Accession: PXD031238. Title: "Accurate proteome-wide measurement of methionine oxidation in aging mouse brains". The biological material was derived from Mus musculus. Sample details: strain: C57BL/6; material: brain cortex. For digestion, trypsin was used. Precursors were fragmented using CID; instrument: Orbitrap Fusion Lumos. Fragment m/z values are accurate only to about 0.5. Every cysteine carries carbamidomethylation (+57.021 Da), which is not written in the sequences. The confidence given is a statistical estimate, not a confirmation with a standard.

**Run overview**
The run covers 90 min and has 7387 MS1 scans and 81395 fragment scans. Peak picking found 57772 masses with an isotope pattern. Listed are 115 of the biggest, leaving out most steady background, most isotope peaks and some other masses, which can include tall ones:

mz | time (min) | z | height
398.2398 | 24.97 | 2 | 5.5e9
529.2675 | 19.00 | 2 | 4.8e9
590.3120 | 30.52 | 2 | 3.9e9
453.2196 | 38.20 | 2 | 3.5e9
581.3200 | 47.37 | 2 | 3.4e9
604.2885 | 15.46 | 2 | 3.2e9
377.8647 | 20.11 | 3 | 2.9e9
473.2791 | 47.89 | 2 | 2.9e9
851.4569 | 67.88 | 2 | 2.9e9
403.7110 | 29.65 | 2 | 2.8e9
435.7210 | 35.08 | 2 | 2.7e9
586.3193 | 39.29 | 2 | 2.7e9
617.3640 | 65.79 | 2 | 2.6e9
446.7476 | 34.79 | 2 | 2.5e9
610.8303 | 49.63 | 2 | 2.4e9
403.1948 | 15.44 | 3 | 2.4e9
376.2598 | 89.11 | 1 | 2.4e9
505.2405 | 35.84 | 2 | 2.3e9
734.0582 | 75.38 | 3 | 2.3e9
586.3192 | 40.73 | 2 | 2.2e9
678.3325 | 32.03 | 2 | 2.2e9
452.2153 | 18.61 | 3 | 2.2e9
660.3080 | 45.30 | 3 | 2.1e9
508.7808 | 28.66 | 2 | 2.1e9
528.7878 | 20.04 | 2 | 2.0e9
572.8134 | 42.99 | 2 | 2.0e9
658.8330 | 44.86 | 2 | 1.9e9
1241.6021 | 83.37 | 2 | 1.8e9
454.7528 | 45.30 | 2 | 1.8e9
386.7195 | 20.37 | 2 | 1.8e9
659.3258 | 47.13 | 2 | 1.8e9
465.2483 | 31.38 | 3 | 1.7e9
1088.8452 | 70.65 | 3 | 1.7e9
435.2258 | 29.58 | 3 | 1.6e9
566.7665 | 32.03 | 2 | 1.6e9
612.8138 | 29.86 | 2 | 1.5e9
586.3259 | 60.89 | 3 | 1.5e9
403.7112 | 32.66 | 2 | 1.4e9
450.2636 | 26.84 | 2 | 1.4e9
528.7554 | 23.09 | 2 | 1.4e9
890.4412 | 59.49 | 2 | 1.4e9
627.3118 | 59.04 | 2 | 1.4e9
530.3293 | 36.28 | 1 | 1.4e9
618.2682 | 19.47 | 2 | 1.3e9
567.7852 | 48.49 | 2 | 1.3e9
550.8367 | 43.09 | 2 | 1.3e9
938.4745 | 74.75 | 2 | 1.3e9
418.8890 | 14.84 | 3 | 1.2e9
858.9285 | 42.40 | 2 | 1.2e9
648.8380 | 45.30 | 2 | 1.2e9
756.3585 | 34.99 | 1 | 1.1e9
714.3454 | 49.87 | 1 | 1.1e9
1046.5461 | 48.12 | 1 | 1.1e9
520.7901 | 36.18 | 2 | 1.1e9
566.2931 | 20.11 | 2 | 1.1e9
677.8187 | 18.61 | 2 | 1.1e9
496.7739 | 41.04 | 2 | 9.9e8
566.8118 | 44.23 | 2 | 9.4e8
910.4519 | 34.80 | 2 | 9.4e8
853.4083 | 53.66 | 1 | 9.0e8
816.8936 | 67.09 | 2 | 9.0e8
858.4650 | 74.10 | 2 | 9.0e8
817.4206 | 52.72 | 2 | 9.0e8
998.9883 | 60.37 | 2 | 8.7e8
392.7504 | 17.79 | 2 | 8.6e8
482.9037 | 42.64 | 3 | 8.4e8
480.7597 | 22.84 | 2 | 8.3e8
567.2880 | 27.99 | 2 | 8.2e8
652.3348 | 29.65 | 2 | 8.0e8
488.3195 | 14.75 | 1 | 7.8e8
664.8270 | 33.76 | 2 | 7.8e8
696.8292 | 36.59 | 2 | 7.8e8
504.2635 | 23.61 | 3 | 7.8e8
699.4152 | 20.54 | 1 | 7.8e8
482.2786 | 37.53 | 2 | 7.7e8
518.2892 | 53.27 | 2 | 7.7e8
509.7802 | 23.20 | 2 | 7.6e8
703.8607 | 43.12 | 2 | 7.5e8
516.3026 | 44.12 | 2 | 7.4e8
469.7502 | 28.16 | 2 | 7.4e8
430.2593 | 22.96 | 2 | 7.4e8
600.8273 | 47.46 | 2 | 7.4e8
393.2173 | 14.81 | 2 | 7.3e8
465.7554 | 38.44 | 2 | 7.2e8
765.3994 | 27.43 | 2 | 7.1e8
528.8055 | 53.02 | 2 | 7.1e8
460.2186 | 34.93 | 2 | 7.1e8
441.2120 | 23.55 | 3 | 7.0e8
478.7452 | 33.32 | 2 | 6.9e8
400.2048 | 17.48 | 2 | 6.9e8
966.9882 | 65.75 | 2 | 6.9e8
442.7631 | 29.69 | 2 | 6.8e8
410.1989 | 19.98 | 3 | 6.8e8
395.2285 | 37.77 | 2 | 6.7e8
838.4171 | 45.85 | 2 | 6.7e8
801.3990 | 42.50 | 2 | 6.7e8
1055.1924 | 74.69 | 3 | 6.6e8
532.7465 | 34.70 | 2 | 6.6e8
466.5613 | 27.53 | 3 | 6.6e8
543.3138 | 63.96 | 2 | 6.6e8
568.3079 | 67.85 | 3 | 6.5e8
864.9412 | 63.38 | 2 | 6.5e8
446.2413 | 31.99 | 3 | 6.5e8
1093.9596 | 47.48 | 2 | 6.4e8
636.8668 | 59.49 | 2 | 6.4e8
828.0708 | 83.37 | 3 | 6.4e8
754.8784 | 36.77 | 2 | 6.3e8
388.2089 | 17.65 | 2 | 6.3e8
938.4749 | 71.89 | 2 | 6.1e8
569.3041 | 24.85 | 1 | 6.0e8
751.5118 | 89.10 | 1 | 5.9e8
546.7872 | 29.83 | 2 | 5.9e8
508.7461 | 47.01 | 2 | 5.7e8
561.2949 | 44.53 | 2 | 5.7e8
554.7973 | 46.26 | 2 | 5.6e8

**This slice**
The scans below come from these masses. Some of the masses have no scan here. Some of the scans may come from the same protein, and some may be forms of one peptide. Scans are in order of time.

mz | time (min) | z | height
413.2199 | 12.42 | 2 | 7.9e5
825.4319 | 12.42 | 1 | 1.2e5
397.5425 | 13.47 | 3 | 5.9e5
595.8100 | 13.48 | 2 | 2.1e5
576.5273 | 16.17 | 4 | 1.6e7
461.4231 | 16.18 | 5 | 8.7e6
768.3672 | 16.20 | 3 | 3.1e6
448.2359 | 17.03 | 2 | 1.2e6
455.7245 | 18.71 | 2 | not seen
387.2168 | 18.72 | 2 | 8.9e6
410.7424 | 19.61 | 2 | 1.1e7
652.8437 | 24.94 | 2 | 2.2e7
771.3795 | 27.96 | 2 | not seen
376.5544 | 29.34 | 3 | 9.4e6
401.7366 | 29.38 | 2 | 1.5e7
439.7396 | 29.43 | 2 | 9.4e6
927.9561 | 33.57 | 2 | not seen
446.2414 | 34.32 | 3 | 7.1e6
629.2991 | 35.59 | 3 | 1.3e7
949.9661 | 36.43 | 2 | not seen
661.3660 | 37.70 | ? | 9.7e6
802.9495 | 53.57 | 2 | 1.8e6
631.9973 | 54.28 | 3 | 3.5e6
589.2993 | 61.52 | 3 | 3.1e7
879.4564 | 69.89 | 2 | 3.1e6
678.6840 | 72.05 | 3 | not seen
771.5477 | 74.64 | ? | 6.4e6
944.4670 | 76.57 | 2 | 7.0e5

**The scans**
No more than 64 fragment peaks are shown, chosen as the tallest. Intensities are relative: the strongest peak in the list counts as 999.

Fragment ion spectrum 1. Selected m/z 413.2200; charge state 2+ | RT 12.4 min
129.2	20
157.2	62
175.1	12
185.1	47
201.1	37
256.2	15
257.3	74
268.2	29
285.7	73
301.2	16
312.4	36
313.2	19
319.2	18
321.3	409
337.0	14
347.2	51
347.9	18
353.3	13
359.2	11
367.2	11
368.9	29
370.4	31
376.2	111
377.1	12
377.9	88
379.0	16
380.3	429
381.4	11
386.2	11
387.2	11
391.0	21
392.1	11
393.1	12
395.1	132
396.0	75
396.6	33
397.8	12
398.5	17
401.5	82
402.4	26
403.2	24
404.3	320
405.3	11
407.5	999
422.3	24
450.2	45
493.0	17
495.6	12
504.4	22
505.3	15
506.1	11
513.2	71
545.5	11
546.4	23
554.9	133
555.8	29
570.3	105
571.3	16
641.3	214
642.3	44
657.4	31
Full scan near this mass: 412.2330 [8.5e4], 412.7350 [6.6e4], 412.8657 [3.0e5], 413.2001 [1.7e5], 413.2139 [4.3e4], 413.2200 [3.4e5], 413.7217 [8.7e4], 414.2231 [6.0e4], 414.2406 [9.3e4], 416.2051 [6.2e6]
ID: ALAGHGGSR
Match confidence: very strong
Labelled peaks: [(321.3, "y7²⁺"), (404.3, "precursor-H2O²⁺"), (641.3, "y7"), (376.2, "y4"), (570.3, "y6"), (377.9, "y8²⁺"), (257.3, "y5²⁺"), (285.7, "y6²⁺"), (513.2, "y5"), (185.1, "b2"), (450.2, "b5"), (642.3, "y7+i"), (422.3, "a5"), (546.4, "b7-H2O"), (571.3, "y6+i"), (377.1, "y4+i")]

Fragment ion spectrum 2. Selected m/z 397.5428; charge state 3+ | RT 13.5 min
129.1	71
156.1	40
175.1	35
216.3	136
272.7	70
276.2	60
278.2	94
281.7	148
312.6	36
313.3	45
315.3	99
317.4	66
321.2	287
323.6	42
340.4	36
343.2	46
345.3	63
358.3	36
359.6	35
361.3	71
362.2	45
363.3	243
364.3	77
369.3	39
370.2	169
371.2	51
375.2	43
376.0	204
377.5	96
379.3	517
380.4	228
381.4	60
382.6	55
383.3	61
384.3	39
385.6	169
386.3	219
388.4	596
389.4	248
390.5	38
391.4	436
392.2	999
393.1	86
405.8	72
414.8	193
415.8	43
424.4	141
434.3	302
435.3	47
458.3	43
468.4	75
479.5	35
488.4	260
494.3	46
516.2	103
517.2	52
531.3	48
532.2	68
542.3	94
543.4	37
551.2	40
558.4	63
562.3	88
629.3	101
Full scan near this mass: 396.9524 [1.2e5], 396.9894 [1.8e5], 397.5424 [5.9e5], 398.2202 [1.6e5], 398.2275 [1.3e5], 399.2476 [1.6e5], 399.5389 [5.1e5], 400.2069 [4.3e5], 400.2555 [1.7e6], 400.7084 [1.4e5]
ID: SKPSSAAQASTR
Match confidence: very strong
Labelled peaks: [(379.3, "b8²⁺"), (434.3, "y4"), (488.4, "y10²⁺"), (363.3, "y3"), (414.8, "b9²⁺"), (370.2, "b8-H2O²⁺"), (281.7, "y5²⁺"), (216.3, "b2"), (629.3, "b7"), (315.3, "b7²⁺"), (562.3, "y5"), (364.3, "y3+i"), (558.4, "b6"), (276.2, "y2"), (435.3, "y4+i"), (313.3, "b3"), (458.3, "b10²⁺"), (175.1, "y1")]

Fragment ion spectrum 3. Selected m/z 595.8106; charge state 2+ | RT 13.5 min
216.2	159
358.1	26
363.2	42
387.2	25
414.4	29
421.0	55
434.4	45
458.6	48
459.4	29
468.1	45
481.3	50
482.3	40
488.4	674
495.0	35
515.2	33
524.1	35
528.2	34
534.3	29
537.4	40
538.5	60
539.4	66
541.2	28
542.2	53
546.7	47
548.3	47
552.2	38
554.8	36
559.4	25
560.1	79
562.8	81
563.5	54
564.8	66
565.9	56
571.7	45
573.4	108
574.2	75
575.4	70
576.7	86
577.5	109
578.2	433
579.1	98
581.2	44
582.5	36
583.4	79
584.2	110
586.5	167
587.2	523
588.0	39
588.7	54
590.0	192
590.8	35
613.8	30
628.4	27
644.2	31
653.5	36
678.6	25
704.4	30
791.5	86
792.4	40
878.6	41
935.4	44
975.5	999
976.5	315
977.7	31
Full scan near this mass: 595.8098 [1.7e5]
The same neutral mass as scan 2, in a different charge state and at about the same time. Shared peaks include that scan's b2, y3, y4 and y10²⁺.
ID: SKPSSAAQASTR
Match confidence: very strong
Labelled peaks: [(975.5, "y10"), (488.4, "y10²⁺"), (587.2, "precursor-H2O²⁺"), (976.5, "y10+i"), (216.2, "b2"), (791.5, "y8"), (434.4, "y4"), (363.2, "y3"), (878.6, "y9"), (792.4, "y8+i"), (704.4, "y7")]

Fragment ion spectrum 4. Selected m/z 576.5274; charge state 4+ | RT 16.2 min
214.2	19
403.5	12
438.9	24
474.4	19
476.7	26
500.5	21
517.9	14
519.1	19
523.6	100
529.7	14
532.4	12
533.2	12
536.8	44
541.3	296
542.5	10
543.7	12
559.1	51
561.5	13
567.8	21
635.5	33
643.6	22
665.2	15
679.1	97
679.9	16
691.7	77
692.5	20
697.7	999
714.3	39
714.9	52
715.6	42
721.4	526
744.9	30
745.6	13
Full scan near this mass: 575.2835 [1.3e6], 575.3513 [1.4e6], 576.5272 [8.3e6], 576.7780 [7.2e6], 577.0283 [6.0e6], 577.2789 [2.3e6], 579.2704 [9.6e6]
ID: AAAPRPPGSAASGRPHDDTDSNR
Match confidence: very strong
Labelled peaks: [(697.7, "y20³⁺"), (721.4, "y21³⁺"), (523.6, "y15-H2O³⁺"), (679.1, "y12²⁺"), (714.3, "y13²⁺"), (635.5, "y11²⁺"), (744.9, "y22³⁺"), (476.7, "y13³⁺"), (438.9, "b10²⁺"), (500.5, "y14³⁺")]

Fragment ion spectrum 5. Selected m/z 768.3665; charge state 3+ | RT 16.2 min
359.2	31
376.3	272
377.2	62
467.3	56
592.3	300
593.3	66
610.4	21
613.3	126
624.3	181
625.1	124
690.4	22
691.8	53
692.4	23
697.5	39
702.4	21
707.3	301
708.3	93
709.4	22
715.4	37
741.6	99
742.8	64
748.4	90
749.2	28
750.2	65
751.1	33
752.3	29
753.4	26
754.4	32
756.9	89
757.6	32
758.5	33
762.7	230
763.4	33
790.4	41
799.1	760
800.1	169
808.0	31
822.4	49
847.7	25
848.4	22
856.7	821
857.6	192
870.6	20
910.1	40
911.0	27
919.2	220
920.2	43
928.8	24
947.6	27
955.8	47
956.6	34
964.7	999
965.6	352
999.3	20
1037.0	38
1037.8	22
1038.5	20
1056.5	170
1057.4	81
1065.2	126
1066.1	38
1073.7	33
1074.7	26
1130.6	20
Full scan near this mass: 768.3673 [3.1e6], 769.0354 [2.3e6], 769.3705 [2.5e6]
ID: AAAPRPPGSAASGRPHDDTDSNR
Match confidence: very strong
Labelled peaks: [(964.7, "b20²⁺"), (856.7, "b18²⁺"), (799.1, "b17²⁺"), (707.3, "y6"), (592.3, "y5"), (376.3, "y3"), (762.7, "precursor-H2O³⁺"), (919.2, "y18²⁺"), (624.3, "b14²⁺"), (1056.5, "y9"), (613.3, "y18³⁺"), (1065.2, "b22²⁺"), (741.6, "b16²⁺"), (708.3, "y6+i"), (1057.4, "y9+i"), (593.3, "y5+i"), (377.2, "y3+i"), (467.3, "b5"), (822.4, "y7"), (359.2, "y3-NH3"), (947.6, "b11")]

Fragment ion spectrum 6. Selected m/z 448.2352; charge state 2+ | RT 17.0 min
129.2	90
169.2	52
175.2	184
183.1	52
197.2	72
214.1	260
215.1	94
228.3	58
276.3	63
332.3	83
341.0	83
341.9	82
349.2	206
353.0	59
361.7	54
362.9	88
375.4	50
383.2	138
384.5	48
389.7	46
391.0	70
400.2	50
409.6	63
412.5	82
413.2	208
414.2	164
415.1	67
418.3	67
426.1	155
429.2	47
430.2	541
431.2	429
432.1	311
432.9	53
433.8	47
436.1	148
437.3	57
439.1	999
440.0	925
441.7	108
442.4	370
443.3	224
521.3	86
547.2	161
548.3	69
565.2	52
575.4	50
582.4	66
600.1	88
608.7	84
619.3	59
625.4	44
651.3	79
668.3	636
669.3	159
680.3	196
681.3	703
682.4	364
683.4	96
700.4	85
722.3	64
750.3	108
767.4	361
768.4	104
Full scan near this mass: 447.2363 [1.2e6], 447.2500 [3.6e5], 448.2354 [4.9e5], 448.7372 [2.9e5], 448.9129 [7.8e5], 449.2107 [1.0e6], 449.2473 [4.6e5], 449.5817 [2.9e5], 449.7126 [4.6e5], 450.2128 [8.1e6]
ID: KVFGDSSR
Match confidence: very strong
Labelled peaks: [(439.1, "precursor-H2O²⁺"), (668.3, "y6"), (767.4, "y7"), (349.2, "y3"), (175.2, "y1"), (547.2, "b5"), (669.3, "y6+i"), (750.3, "y7-NH3"), (768.4, "y7+i"), (521.3, "y5"), (651.3, "y6-NH3"), (548.3, "b5+i"), (228.3, "b2")]

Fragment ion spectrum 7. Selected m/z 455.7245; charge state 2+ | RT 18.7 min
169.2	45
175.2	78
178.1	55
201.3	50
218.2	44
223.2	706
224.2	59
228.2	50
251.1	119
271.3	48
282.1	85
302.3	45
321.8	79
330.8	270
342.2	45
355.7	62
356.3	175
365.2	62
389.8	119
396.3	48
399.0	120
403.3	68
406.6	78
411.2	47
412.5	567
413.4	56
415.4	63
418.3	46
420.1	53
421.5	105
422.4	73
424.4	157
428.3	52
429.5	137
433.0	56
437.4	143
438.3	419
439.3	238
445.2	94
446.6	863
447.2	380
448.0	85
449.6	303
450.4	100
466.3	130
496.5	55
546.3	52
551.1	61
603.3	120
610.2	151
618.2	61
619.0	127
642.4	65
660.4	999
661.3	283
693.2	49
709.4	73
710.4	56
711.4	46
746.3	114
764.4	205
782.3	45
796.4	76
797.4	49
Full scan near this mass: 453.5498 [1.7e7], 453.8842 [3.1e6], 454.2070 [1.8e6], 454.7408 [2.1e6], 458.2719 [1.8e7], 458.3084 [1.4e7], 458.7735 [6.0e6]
ID: SYGHTFAK
Match confidence: very strong
Labelled peaks: [(660.4, "y6"), (446.6, "precursor-H2O²⁺"), (223.2, "a2"), (412.5, "y7²⁺"), (661.3, "y6+i"), (330.8, "y6²⁺"), (764.4, "b7"), (466.3, "y4"), (603.3, "y5"), (251.1, "b2"), (746.3, "b7-H2O"), (445.2, "b4"), (642.4, "y6-H2O"), (365.2, "y3"), (546.3, "b5"), (218.2, "y2")]

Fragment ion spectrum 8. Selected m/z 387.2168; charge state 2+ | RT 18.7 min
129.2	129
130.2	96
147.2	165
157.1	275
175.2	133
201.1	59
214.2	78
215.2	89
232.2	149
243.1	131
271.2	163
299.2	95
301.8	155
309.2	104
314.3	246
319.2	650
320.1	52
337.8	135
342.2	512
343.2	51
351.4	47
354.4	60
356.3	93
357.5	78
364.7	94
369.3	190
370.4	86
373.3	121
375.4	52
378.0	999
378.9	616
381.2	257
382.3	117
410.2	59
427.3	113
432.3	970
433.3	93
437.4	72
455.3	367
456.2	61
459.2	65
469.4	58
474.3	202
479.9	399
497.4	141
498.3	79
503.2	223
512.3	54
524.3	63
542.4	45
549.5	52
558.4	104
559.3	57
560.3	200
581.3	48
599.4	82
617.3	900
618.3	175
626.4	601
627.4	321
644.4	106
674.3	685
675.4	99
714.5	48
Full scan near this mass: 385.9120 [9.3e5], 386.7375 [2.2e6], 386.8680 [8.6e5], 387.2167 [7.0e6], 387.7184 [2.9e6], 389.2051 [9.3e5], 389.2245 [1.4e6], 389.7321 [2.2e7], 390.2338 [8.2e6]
ID: VGGGALSGR
Match confidence: very strong
Labelled peaks: [(378.0, "precursor-H2O²⁺"), (432.3, "y4"), (617.3, "y7"), (674.3, "y8"), (319.2, "y3"), (342.2, "b5"), (455.3, "b6"), (157.1, "b2"), (503.2, "y5"), (560.3, "y6"), (618.3, "y7+i"), (271.2, "b4"), (232.2, "y2"), (337.8, "y8²⁺"), (175.2, "y1"), (243.1, "a4 or y5-H2O²⁺"), (427.3, "a6"), (309.2, "y7²⁺"), (675.4, "y8+i"), (433.3, "y4+i"), (599.4, "b8"), (437.4, "b6-H2O"), (524.3, "b7-H2O"), (456.2, "b6+i"), (581.3, "b8-H2O")]

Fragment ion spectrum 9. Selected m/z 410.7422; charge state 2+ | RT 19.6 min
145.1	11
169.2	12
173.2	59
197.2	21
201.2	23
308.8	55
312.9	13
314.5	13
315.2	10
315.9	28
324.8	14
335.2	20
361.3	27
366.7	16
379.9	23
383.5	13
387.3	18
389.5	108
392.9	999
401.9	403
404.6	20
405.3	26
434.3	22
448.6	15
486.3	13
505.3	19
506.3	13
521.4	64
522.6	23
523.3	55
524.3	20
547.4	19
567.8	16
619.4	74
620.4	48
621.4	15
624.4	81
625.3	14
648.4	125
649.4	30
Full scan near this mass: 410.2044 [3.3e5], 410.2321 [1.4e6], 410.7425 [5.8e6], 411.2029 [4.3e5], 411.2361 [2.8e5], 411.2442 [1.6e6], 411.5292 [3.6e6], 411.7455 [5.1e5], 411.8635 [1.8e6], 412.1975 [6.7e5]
ID: ATTLVTSK
Match confidence: very strong
Labelled peaks: [(401.9, "precursor-H2O²⁺"), (648.4, "y6"), (173.2, "b2"), (649.4, "y6+i"), (434.3, "y4"), (335.2, "y3")]

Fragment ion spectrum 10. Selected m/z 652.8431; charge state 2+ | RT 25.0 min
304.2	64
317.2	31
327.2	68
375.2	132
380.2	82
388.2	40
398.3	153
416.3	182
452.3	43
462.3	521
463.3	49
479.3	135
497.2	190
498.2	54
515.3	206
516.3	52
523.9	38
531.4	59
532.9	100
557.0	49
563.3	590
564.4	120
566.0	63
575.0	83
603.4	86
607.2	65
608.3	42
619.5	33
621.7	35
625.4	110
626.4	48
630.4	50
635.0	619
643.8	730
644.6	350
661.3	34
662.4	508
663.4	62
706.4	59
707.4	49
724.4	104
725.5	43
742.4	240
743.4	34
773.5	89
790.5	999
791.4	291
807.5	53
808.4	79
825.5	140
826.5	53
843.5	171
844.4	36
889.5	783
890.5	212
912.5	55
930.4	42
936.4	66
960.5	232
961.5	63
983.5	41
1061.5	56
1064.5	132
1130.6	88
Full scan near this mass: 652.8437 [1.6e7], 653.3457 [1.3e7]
ID: VGSTAVQVTSAER
Match confidence: very strong
Labelled peaks: [(790.5, "y7"), (889.5, "y8"), (643.8, "precursor-H2O²⁺"), (563.3, "y5"), (462.3, "y4"), (662.4, "y6"), (791.4, "y7+i"), (742.4, "b8"), (960.5, "y9"), (890.5, "y8+i"), (515.3, "b6"), (497.2, "b6-H2O"), (416.3, "b5"), (843.5, "b9"), (398.3, "b5-H2O"), (825.5, "b9-H2O"), (375.2, "y3"), (564.4, "y5+i"), (625.4, "b7-H2O"), (724.4, "b8-H2O"), (1130.6, "b12"), (603.4, "y12²⁺"), (575.0, "y11²⁺"), (327.2, "b4-H2O"), (304.2, "y2"), (961.5, "y9+i"), (663.4, "y6+i"), (531.4, "y10²⁺"), (1061.5, "y10"), (912.5, "b10-H2O"), (498.2, "b6-H2O+i"), (516.3, "b6+i"), (463.3, "y4+i"), (930.4, "b10"), (983.5, "b11-H2O"), (388.2, "a5"), (844.4, "b9+i"), (743.4, "b8+i"), (317.2, "a4")]

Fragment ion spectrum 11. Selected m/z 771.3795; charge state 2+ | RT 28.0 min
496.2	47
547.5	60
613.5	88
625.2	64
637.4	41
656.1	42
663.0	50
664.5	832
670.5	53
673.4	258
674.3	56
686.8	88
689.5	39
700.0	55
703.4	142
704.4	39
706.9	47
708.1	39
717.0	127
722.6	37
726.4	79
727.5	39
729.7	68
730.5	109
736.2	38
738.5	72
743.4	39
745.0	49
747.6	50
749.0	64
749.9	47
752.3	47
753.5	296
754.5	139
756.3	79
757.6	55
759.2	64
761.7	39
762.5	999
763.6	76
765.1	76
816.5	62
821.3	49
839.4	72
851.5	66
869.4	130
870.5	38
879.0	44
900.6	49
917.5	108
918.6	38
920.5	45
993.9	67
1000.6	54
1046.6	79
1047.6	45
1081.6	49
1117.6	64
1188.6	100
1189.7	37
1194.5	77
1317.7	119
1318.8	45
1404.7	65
ID: HSEAAETLNQLNSK
Match confidence: very strong
Labelled peaks: [(762.5, "precursor-H2O²⁺"), (703.4, "y6"), (1317.7, "y12"), (917.5, "y8"), (1188.6, "y11"), (726.4, "b7"), (1046.6, "y9"), (1194.5, "b11"), (839.4, "b8"), (1404.7, "y13"), (625.2, "b6"), (1117.6, "y10"), (816.5, "y7"), (900.6, "y8-NH3"), (1081.6, "b10"), (496.2, "b5"), (1318.8, "y12+i"), (1047.6, "y9+i"), (704.4, "y6+i"), (727.5, "b7+i"), (918.6, "y8+i"), (1189.7, "y11+i")]

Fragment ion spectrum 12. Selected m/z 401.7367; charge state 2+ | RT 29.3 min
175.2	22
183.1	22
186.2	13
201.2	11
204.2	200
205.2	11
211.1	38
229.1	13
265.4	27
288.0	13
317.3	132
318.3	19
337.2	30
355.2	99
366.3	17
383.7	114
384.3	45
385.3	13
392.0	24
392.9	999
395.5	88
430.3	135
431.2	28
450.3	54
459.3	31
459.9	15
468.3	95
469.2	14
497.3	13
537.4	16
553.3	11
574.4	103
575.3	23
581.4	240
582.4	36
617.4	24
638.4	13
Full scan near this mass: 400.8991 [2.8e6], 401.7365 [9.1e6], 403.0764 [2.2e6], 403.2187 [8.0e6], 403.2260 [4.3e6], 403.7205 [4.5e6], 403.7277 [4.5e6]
ID: EVGSIIGK
Match confidence: strong
Labelled peaks: [(392.9, "precursor-H2O²⁺"), (581.4, "b6-H2O"), (204.2, "y2"), (430.3, "y4"), (317.3, "y3"), (574.4, "y6"), (355.2, "b4-H2O"), (468.3, "b5-H2O"), (211.1, "b2-H2O"), (582.4, "b6-H2O+i"), (337.2, "y7²⁺"), (431.2, "y4+i"), (575.3, "y6+i"), (469.2, "b5-H2O+i")]

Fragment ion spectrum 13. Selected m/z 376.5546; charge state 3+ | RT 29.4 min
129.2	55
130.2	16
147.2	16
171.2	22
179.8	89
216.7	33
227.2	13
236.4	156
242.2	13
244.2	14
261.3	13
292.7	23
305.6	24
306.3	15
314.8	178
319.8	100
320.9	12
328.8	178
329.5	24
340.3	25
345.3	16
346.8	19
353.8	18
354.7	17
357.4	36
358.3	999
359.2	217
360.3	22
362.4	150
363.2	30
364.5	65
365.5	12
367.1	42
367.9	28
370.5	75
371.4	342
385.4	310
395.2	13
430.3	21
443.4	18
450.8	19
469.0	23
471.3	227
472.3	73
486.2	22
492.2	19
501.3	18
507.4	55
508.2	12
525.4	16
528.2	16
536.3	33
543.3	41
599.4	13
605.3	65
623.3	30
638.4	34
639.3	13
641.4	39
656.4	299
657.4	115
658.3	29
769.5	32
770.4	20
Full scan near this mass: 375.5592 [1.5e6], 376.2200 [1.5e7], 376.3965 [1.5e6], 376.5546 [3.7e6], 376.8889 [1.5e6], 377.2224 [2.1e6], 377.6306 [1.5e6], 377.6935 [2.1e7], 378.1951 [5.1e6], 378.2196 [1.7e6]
ID: LKDEGLLPNK isolated at M+1
Match confidence: strong
Competing matches: MLILDANPLK [very weak]
More than one sequence is compatible with the scan.
Labelled peaks for the leading candidate: [(358.3, "y3"), (385.4, "b7²⁺"), (656.4, "b6"), (471.3, "y4"), (359.2, "y3+i"), (328.8, "b6²⁺"), (236.4, "y4²⁺"), (657.4, "b6+i"), (319.8, "b6-H2O²⁺"), (472.3, "y4+i"), (507.4, "y9²⁺"), (129.2, "y1-H2O"), (543.3, "b5"), (641.4, "y6"), (357.4, "b3"), (638.4, "b6-H2O"), (769.5, "b7"), (292.7, "y5²⁺"), (486.2, "b4"), (639.3, "b6-H2O+i")]

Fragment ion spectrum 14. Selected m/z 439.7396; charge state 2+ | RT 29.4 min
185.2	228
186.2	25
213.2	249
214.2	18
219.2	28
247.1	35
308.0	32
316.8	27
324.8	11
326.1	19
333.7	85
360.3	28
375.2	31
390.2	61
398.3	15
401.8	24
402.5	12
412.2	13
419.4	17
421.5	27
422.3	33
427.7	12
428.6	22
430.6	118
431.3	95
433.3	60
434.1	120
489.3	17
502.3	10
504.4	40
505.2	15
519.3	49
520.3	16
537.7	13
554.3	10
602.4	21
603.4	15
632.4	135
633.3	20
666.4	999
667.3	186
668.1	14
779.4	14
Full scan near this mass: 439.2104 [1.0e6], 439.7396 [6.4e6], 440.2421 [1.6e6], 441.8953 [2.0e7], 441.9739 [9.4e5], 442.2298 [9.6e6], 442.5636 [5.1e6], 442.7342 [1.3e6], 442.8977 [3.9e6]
ID: VIFENTR
Match confidence: very strong
Labelled peaks: [(666.4, "y5"), (213.2, "b2"), (185.2, "a2"), (667.3, "y5+i"), (430.6, "precursor-H2O²⁺"), (333.7, "y5²⁺"), (390.2, "y3"), (519.3, "y4"), (360.3, "b3"), (489.3, "b4"), (520.3, "y4+i")]

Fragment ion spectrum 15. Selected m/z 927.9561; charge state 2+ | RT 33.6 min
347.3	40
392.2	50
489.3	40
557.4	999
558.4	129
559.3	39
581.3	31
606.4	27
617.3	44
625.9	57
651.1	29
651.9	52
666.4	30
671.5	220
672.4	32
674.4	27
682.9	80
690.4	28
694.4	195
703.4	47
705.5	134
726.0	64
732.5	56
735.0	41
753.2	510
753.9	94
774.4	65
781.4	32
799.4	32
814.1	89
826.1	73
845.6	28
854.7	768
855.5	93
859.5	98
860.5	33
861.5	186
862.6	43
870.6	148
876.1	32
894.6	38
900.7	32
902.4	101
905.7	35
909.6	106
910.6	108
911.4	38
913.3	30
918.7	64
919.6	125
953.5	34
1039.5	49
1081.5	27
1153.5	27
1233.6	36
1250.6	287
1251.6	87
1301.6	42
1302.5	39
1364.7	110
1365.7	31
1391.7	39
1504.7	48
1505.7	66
ID: DLYVNPNHQATLGQER
Match confidence: very strong
Labelled peaks: [(1250.6, "y11"), (861.5, "y15-H2O²⁺"), (870.6, "y15²⁺"), (1364.7, "y12"), (902.4, "y8"), (814.1, "y14²⁺"), (1251.6, "y11+i"), (682.9, "y12²⁺"), (774.4, "y7"), (625.9, "y11²⁺"), (732.5, "y13²⁺"), (392.2, "b3"), (1039.5, "y9"), (703.4, "y6"), (489.3, "y4"), (1233.6, "y11-NH3"), (953.5, "b8"), (799.4, "b7-NH3"), (1365.7, "y12+i"), (1081.5, "b9"), (674.4, "a6"), (1153.5, "y10")]

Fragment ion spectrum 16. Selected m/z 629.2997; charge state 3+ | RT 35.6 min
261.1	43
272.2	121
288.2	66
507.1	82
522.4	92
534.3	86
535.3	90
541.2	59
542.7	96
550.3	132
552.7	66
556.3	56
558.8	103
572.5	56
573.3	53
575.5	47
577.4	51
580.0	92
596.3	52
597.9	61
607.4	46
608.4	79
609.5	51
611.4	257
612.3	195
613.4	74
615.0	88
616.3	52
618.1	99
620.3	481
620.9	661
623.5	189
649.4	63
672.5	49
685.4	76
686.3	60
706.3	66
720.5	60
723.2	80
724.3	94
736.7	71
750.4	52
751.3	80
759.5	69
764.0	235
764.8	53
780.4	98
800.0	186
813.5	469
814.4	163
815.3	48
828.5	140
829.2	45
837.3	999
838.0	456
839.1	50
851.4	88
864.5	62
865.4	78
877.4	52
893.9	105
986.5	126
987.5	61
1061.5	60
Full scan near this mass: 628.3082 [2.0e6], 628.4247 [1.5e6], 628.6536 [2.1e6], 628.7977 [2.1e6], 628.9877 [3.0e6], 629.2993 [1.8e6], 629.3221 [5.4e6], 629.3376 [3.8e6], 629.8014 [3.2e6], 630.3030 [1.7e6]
ID: no reliable match

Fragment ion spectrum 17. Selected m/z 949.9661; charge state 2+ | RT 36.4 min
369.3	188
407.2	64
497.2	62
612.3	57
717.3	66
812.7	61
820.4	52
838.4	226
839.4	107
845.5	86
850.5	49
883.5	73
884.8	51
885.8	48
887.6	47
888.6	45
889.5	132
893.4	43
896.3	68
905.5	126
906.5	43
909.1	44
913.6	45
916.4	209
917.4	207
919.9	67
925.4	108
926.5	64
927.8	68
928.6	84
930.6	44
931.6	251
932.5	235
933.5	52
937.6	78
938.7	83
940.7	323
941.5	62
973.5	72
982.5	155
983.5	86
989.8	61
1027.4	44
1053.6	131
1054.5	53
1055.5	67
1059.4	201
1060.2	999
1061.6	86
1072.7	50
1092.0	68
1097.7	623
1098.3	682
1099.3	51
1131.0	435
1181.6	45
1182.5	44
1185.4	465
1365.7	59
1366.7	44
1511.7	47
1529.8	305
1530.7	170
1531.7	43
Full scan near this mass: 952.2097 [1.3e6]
ID: M[Oxidation]AQALALQ[Deamidated]AGSPEDGAPPR isolated at M+2
Match confidence: weak
Competing matches: M[Oxidation]AQALALQAGSPEDGAPPR isolated at M+3 [very weak]; M[Oxidation]AQ[Deamidated]ALALQAGSPEDGAPPR isolated at M+2 [very weak]
The 1 Da shift has two readings: isotope or deamidation.
Labelled peaks for the leading candidate: [(838.4, "y8"), (1059.4, "b11"), (369.3, "y3"), (982.5, "y10"), (1053.6, "y11"), (925.4, "y9"), (839.4, "y8+i"), (983.5, "y10+i"), (926.5, "y9+i"), (497.2, "y5"), (612.3, "y6"), (1054.5, "y11+i"), (820.4, "y8-H2O"), (1511.7, "b16-NH3"), (887.6, "a9")]

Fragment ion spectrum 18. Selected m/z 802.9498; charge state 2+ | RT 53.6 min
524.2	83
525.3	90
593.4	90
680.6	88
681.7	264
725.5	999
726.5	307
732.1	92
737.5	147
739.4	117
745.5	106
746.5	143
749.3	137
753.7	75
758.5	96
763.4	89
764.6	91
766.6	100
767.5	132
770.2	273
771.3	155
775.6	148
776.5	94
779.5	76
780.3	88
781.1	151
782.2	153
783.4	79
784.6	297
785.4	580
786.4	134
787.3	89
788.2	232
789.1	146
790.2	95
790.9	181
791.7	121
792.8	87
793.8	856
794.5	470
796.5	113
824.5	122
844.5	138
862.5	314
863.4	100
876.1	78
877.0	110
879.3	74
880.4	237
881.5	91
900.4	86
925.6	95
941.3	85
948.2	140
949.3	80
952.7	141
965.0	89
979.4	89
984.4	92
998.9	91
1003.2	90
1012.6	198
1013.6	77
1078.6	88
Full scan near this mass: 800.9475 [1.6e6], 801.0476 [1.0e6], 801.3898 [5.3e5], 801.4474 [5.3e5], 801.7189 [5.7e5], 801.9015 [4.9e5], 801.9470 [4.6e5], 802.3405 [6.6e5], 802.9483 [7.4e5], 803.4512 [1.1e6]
ID: ITM[Oxidation]TQSTVPLNLIR isolated at M+2
Match confidence: weak
Labelled peaks: [(725.5, "y6"), (793.8, "precursor-NH3²⁺"), (726.5, "y6+i"), (1012.6, "y9"), (824.5, "y7"), (925.6, "y8"), (1013.6, "y9+i"), (779.5, "b7")]

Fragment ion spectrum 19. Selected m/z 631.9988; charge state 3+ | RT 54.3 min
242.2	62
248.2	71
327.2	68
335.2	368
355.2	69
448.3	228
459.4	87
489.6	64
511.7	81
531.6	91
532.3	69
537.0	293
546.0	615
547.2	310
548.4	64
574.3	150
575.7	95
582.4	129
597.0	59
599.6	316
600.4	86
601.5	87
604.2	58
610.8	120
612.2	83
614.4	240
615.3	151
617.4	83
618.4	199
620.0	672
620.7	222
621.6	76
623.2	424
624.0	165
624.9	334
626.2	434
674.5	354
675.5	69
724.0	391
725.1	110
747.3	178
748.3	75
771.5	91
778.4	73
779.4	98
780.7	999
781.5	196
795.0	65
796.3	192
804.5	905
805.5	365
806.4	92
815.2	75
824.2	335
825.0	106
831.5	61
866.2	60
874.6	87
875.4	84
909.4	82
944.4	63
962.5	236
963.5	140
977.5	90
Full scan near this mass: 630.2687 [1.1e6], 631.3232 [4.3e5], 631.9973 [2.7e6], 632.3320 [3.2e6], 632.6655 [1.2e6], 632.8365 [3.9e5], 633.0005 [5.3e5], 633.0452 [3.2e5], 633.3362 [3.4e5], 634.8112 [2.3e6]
ID: KVGEGFEETLGEAVISTK
Match confidence: weak
Competing matches: KVGEGFEETLGEAVLSTK [weak]
The sequence fits with Ile and with Leu.
Labelled peaks for the leading candidate: [(780.7, "b15²⁺"), (804.5, "y8"), (546.0, "b10²⁺"), (626.2, "precursor-H2O³⁺"), (724.0, "b14²⁺"), (335.2, "y3"), (674.5, "b13²⁺"), (824.2, "b16²⁺"), (547.2, "y5"), (537.0, "b10-H2O²⁺"), (448.3, "y4"), (618.4, "y6"), (747.3, "b7 or y7"), (574.3, "b11²⁺ or y11²⁺"), (771.5, "b15-H2O²⁺"), (977.5, "b9"), (459.4, "y9²⁺"), (874.6, "b17²⁺ or y17-H2O²⁺"), (248.2, "y2"), (548.4, "y5+i")]

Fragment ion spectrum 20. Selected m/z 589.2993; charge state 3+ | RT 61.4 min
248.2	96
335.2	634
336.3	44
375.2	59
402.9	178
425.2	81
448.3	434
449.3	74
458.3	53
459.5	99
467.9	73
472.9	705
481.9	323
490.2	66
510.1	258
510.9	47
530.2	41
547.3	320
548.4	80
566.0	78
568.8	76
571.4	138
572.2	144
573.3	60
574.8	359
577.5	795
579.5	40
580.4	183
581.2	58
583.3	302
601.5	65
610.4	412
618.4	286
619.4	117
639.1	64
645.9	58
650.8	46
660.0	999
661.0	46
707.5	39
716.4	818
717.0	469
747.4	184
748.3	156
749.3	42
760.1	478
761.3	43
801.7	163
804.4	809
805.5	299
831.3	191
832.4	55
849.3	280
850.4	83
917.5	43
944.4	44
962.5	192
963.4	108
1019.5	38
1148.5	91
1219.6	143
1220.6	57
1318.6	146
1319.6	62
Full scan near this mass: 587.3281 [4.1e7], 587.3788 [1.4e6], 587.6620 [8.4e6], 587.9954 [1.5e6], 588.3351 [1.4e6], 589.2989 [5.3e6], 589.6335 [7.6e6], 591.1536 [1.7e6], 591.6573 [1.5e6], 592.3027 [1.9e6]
ID: VGEGFEETLGEAVISTK
Match confidence: weak
Competing matches: VGEGFEETLGEAVLSTK [very weak]
The sequence fits with Ile and with Leu.
Labelled peaks for the leading candidate: [(660.0, "b13²⁺"), (716.4, "b14²⁺"), (804.4, "y8"), (472.9, "b9-H2O²⁺"), (335.2, "y3"), (760.1, "b15²⁺"), (448.3, "y4"), (610.4, "b12²⁺"), (574.8, "b11²⁺ or y11²⁺"), (481.9, "b9²⁺"), (547.3, "y5"), (583.3, "precursor-H2O³⁺"), (618.4, "y6"), (849.3, "b8"), (510.1, "y10²⁺ or b10²⁺"), (962.5, "b9"), (831.3, "b8-H2O"), (747.4, "y7"), (402.9, "y8²⁺"), (1318.6, "b13"), (1219.6, "b12"), (963.4, "b9+i"), (459.5, "y9²⁺"), (248.2, "y2"), (1148.5, "b11"), (850.4, "b8+i"), (425.2, "b8²⁺"), (548.4, "y5+i"), (449.3, "y4+i"), (490.2, "b5"), (639.1, "y12²⁺"), (1319.6, "b13+i"), (1220.6, "b12+i"), (832.4, "b8-H2O+i"), (650.8, "b13-H2O²⁺"), (944.4, "b9-H2O"), (917.5, "y9"), (707.5, "b14-H2O²⁺"), (1019.5, "b10")]

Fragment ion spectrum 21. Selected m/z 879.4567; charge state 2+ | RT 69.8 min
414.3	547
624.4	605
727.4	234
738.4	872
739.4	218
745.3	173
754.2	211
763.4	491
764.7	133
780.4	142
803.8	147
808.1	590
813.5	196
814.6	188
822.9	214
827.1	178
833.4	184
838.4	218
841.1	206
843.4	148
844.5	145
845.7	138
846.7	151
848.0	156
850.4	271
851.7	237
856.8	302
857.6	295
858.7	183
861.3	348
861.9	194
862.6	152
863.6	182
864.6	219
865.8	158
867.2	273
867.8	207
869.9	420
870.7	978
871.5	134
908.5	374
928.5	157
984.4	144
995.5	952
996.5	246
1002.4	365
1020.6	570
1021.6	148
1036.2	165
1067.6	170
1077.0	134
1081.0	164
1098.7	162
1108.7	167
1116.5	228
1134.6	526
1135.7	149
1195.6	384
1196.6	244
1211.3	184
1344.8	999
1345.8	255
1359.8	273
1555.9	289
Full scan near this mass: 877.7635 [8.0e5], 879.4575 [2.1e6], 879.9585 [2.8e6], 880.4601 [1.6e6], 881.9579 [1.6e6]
ID: FSTGGLSISGLNPLPNPS
Match confidence: very strong
Labelled peaks: [(1344.8, "b14"), (870.7, "precursor-H2O²⁺"), (995.5, "y10"), (738.4, "y7"), (624.4, "y6"), (1020.6, "b11"), (414.3, "y4"), (1134.6, "b12"), (763.4, "b8"), (1195.6, "y12"), (908.5, "y9"), (1555.9, "b16"), (850.4, "b9"), (1345.8, "b14+i"), (996.5, "y10+i"), (1196.6, "y12+i"), (1116.5, "b12-H2O"), (739.4, "y7+i"), (1108.7, "y11"), (1135.7, "b12+i"), (1021.6, "b11+i")]

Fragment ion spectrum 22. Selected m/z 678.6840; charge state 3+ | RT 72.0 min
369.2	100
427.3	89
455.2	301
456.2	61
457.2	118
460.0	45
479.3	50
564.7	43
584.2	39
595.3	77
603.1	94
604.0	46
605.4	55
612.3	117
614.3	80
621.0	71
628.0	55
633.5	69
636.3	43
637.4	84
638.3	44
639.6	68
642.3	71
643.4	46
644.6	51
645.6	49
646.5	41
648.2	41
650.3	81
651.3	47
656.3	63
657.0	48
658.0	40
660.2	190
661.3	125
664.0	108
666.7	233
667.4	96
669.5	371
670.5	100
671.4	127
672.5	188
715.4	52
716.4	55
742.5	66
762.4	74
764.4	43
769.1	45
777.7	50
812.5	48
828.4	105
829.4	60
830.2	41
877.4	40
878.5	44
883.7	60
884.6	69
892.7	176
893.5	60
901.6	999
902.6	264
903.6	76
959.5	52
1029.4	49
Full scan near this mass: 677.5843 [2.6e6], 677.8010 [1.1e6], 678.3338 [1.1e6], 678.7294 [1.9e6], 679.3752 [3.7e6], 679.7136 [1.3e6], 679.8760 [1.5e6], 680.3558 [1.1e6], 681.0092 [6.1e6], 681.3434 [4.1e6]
ID: FTPNPSAIFQTSAPQTLNV isolated at M+1
Match confidence: moderate
Competing matches: DLGYRDGVEKSGPRPPYK [very weak]
More than one sequence is compatible with the scan.
Labelled peaks for the leading candidate: [(901.6, "b17²⁺"), (672.5, "precursor-H2O³⁺"), (892.7, "b17-H2O²⁺"), (671.4, "y6"), (828.4, "b8"), (603.1, "b11²⁺"), (637.4, "b12-H2O²⁺"), (742.5, "y7"), (715.4, "b7")]

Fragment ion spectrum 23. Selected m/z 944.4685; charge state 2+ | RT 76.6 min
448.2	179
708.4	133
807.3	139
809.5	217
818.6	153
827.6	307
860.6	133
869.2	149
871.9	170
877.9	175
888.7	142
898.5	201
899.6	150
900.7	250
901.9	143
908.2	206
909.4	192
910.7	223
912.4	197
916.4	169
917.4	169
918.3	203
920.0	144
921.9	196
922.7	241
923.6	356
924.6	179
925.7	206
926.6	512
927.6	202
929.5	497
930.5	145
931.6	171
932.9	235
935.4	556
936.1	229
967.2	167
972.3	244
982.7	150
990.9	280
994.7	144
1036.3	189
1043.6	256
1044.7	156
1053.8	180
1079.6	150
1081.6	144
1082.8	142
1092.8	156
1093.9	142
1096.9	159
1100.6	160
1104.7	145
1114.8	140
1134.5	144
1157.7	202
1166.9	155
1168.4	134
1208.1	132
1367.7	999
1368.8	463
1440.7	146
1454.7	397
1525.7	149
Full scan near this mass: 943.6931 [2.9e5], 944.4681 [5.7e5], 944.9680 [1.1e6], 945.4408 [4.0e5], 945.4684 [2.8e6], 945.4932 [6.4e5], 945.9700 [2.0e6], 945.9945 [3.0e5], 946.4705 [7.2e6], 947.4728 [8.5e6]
ID: SFQASPNLAYTFIWDK
Match confidence: very strong
Labelled peaks: [(1367.7, "y11"), (935.4, "precursor-H2O²⁺"), (1368.8, "y11+i"), (1454.7, "y12"), (827.6, "y14²⁺"), (1043.6, "y8"), (809.5, "y6"), (898.5, "b9-H2O"), (448.2, "y3"), (916.4, "b9"), (1044.7, "y8+i"), (1079.6, "b10"), (1525.7, "y13"), (1440.7, "b13"), (708.4, "y5")]

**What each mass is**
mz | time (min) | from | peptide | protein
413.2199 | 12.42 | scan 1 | ALAGHGGSR | Nf1
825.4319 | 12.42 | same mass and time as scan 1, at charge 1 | ALAGHGGSR | Nf1
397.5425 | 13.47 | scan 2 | SKPSSAAQASTR | Ppp1r9a
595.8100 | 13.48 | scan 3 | SKPSSAAQASTR | Ppp1r9a
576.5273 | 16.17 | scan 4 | AAAPRPPGSAASGRPHDDTDSNR | Wipf2
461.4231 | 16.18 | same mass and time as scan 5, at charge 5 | AAAPRPPGSAASGRPHDDTDSNR | Wipf2
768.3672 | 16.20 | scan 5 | AAAPRPPGSAASGRPHDDTDSNR | Wipf2
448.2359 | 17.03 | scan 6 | KVFGDSSR | Ina
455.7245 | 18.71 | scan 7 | SYGHTFAK | Arfgef2
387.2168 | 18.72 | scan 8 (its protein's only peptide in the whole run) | VGGGALSGR | Adcy1 (rests on one peptide)
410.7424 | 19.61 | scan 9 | ATTLVTSK | Arhgap39
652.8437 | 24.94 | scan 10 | VGSTAVQVTSAER | Nf1
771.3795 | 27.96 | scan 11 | HSEAAETLNQLNSK | Lmtk2
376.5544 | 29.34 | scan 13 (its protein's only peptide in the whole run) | LKDEGLLPNK isolated at M+1 | Lcmt1 (rests on one peptide)
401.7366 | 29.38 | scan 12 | EVGSIIGK | Pcbp1 (or a close relative)
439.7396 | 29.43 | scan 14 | VIFENTR | Arhgap39
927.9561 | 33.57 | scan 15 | DLYVNPNHQATLGQER | Arfgef2
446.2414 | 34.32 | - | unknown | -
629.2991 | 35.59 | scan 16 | unknown | -
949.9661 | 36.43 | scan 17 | M[Oxidation]AQALALQ[Deamidated]AGSPEDGAPPR isolated at M+2 (uncertain) | Ppfia3
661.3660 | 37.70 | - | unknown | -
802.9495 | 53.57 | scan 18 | ITM[Oxidation]TQSTVPLNLIR isolated at M+2 (only a guess) | Tenm2, if the peptide is right
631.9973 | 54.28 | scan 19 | KVGEGFEETLGEAVISTK (I or L uncertain) | Ina
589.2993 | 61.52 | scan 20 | VGEGFEETLGEAVISTK (I or L uncertain) | Ina
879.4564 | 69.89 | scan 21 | FSTGGLSISGLNPLPNPS | Ina
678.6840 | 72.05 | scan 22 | FTPNPSAIFQTSAPQTLNV isolated at M+1 (uncertain) | Map6d1, if the peptide is right
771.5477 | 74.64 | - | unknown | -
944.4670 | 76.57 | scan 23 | SFQASPNLAYTFIWDK | Tenm2

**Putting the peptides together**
- Scans 1 and 10: 2 peptides of Neurofibromin (Nf1, Q04690). These scans cover residues 306-314 and 1759-1771 of its 2841 residues.
- Scans 6, 19, 20 and 21: 4 peptides of Alpha-internexin (Ina, P46660). These scans cover residues 17-24, 407-424 and 467-484 of its 501 residues.
- Scans 7 and 15: 2 peptides of Brefeldin A-inhibited guanine nucleotide-exchange protein 2 (Arfgef2, A2A5R2). These scans cover residues 587-602 and 1368-1375 of its 1792 residues.
- Scans 9 and 14: 2 peptides of Rho GTPase-activating protein 39 (Arhgap39, P59281). These scans cover residues 155-162 and 1079-1085 of its 1107 residues.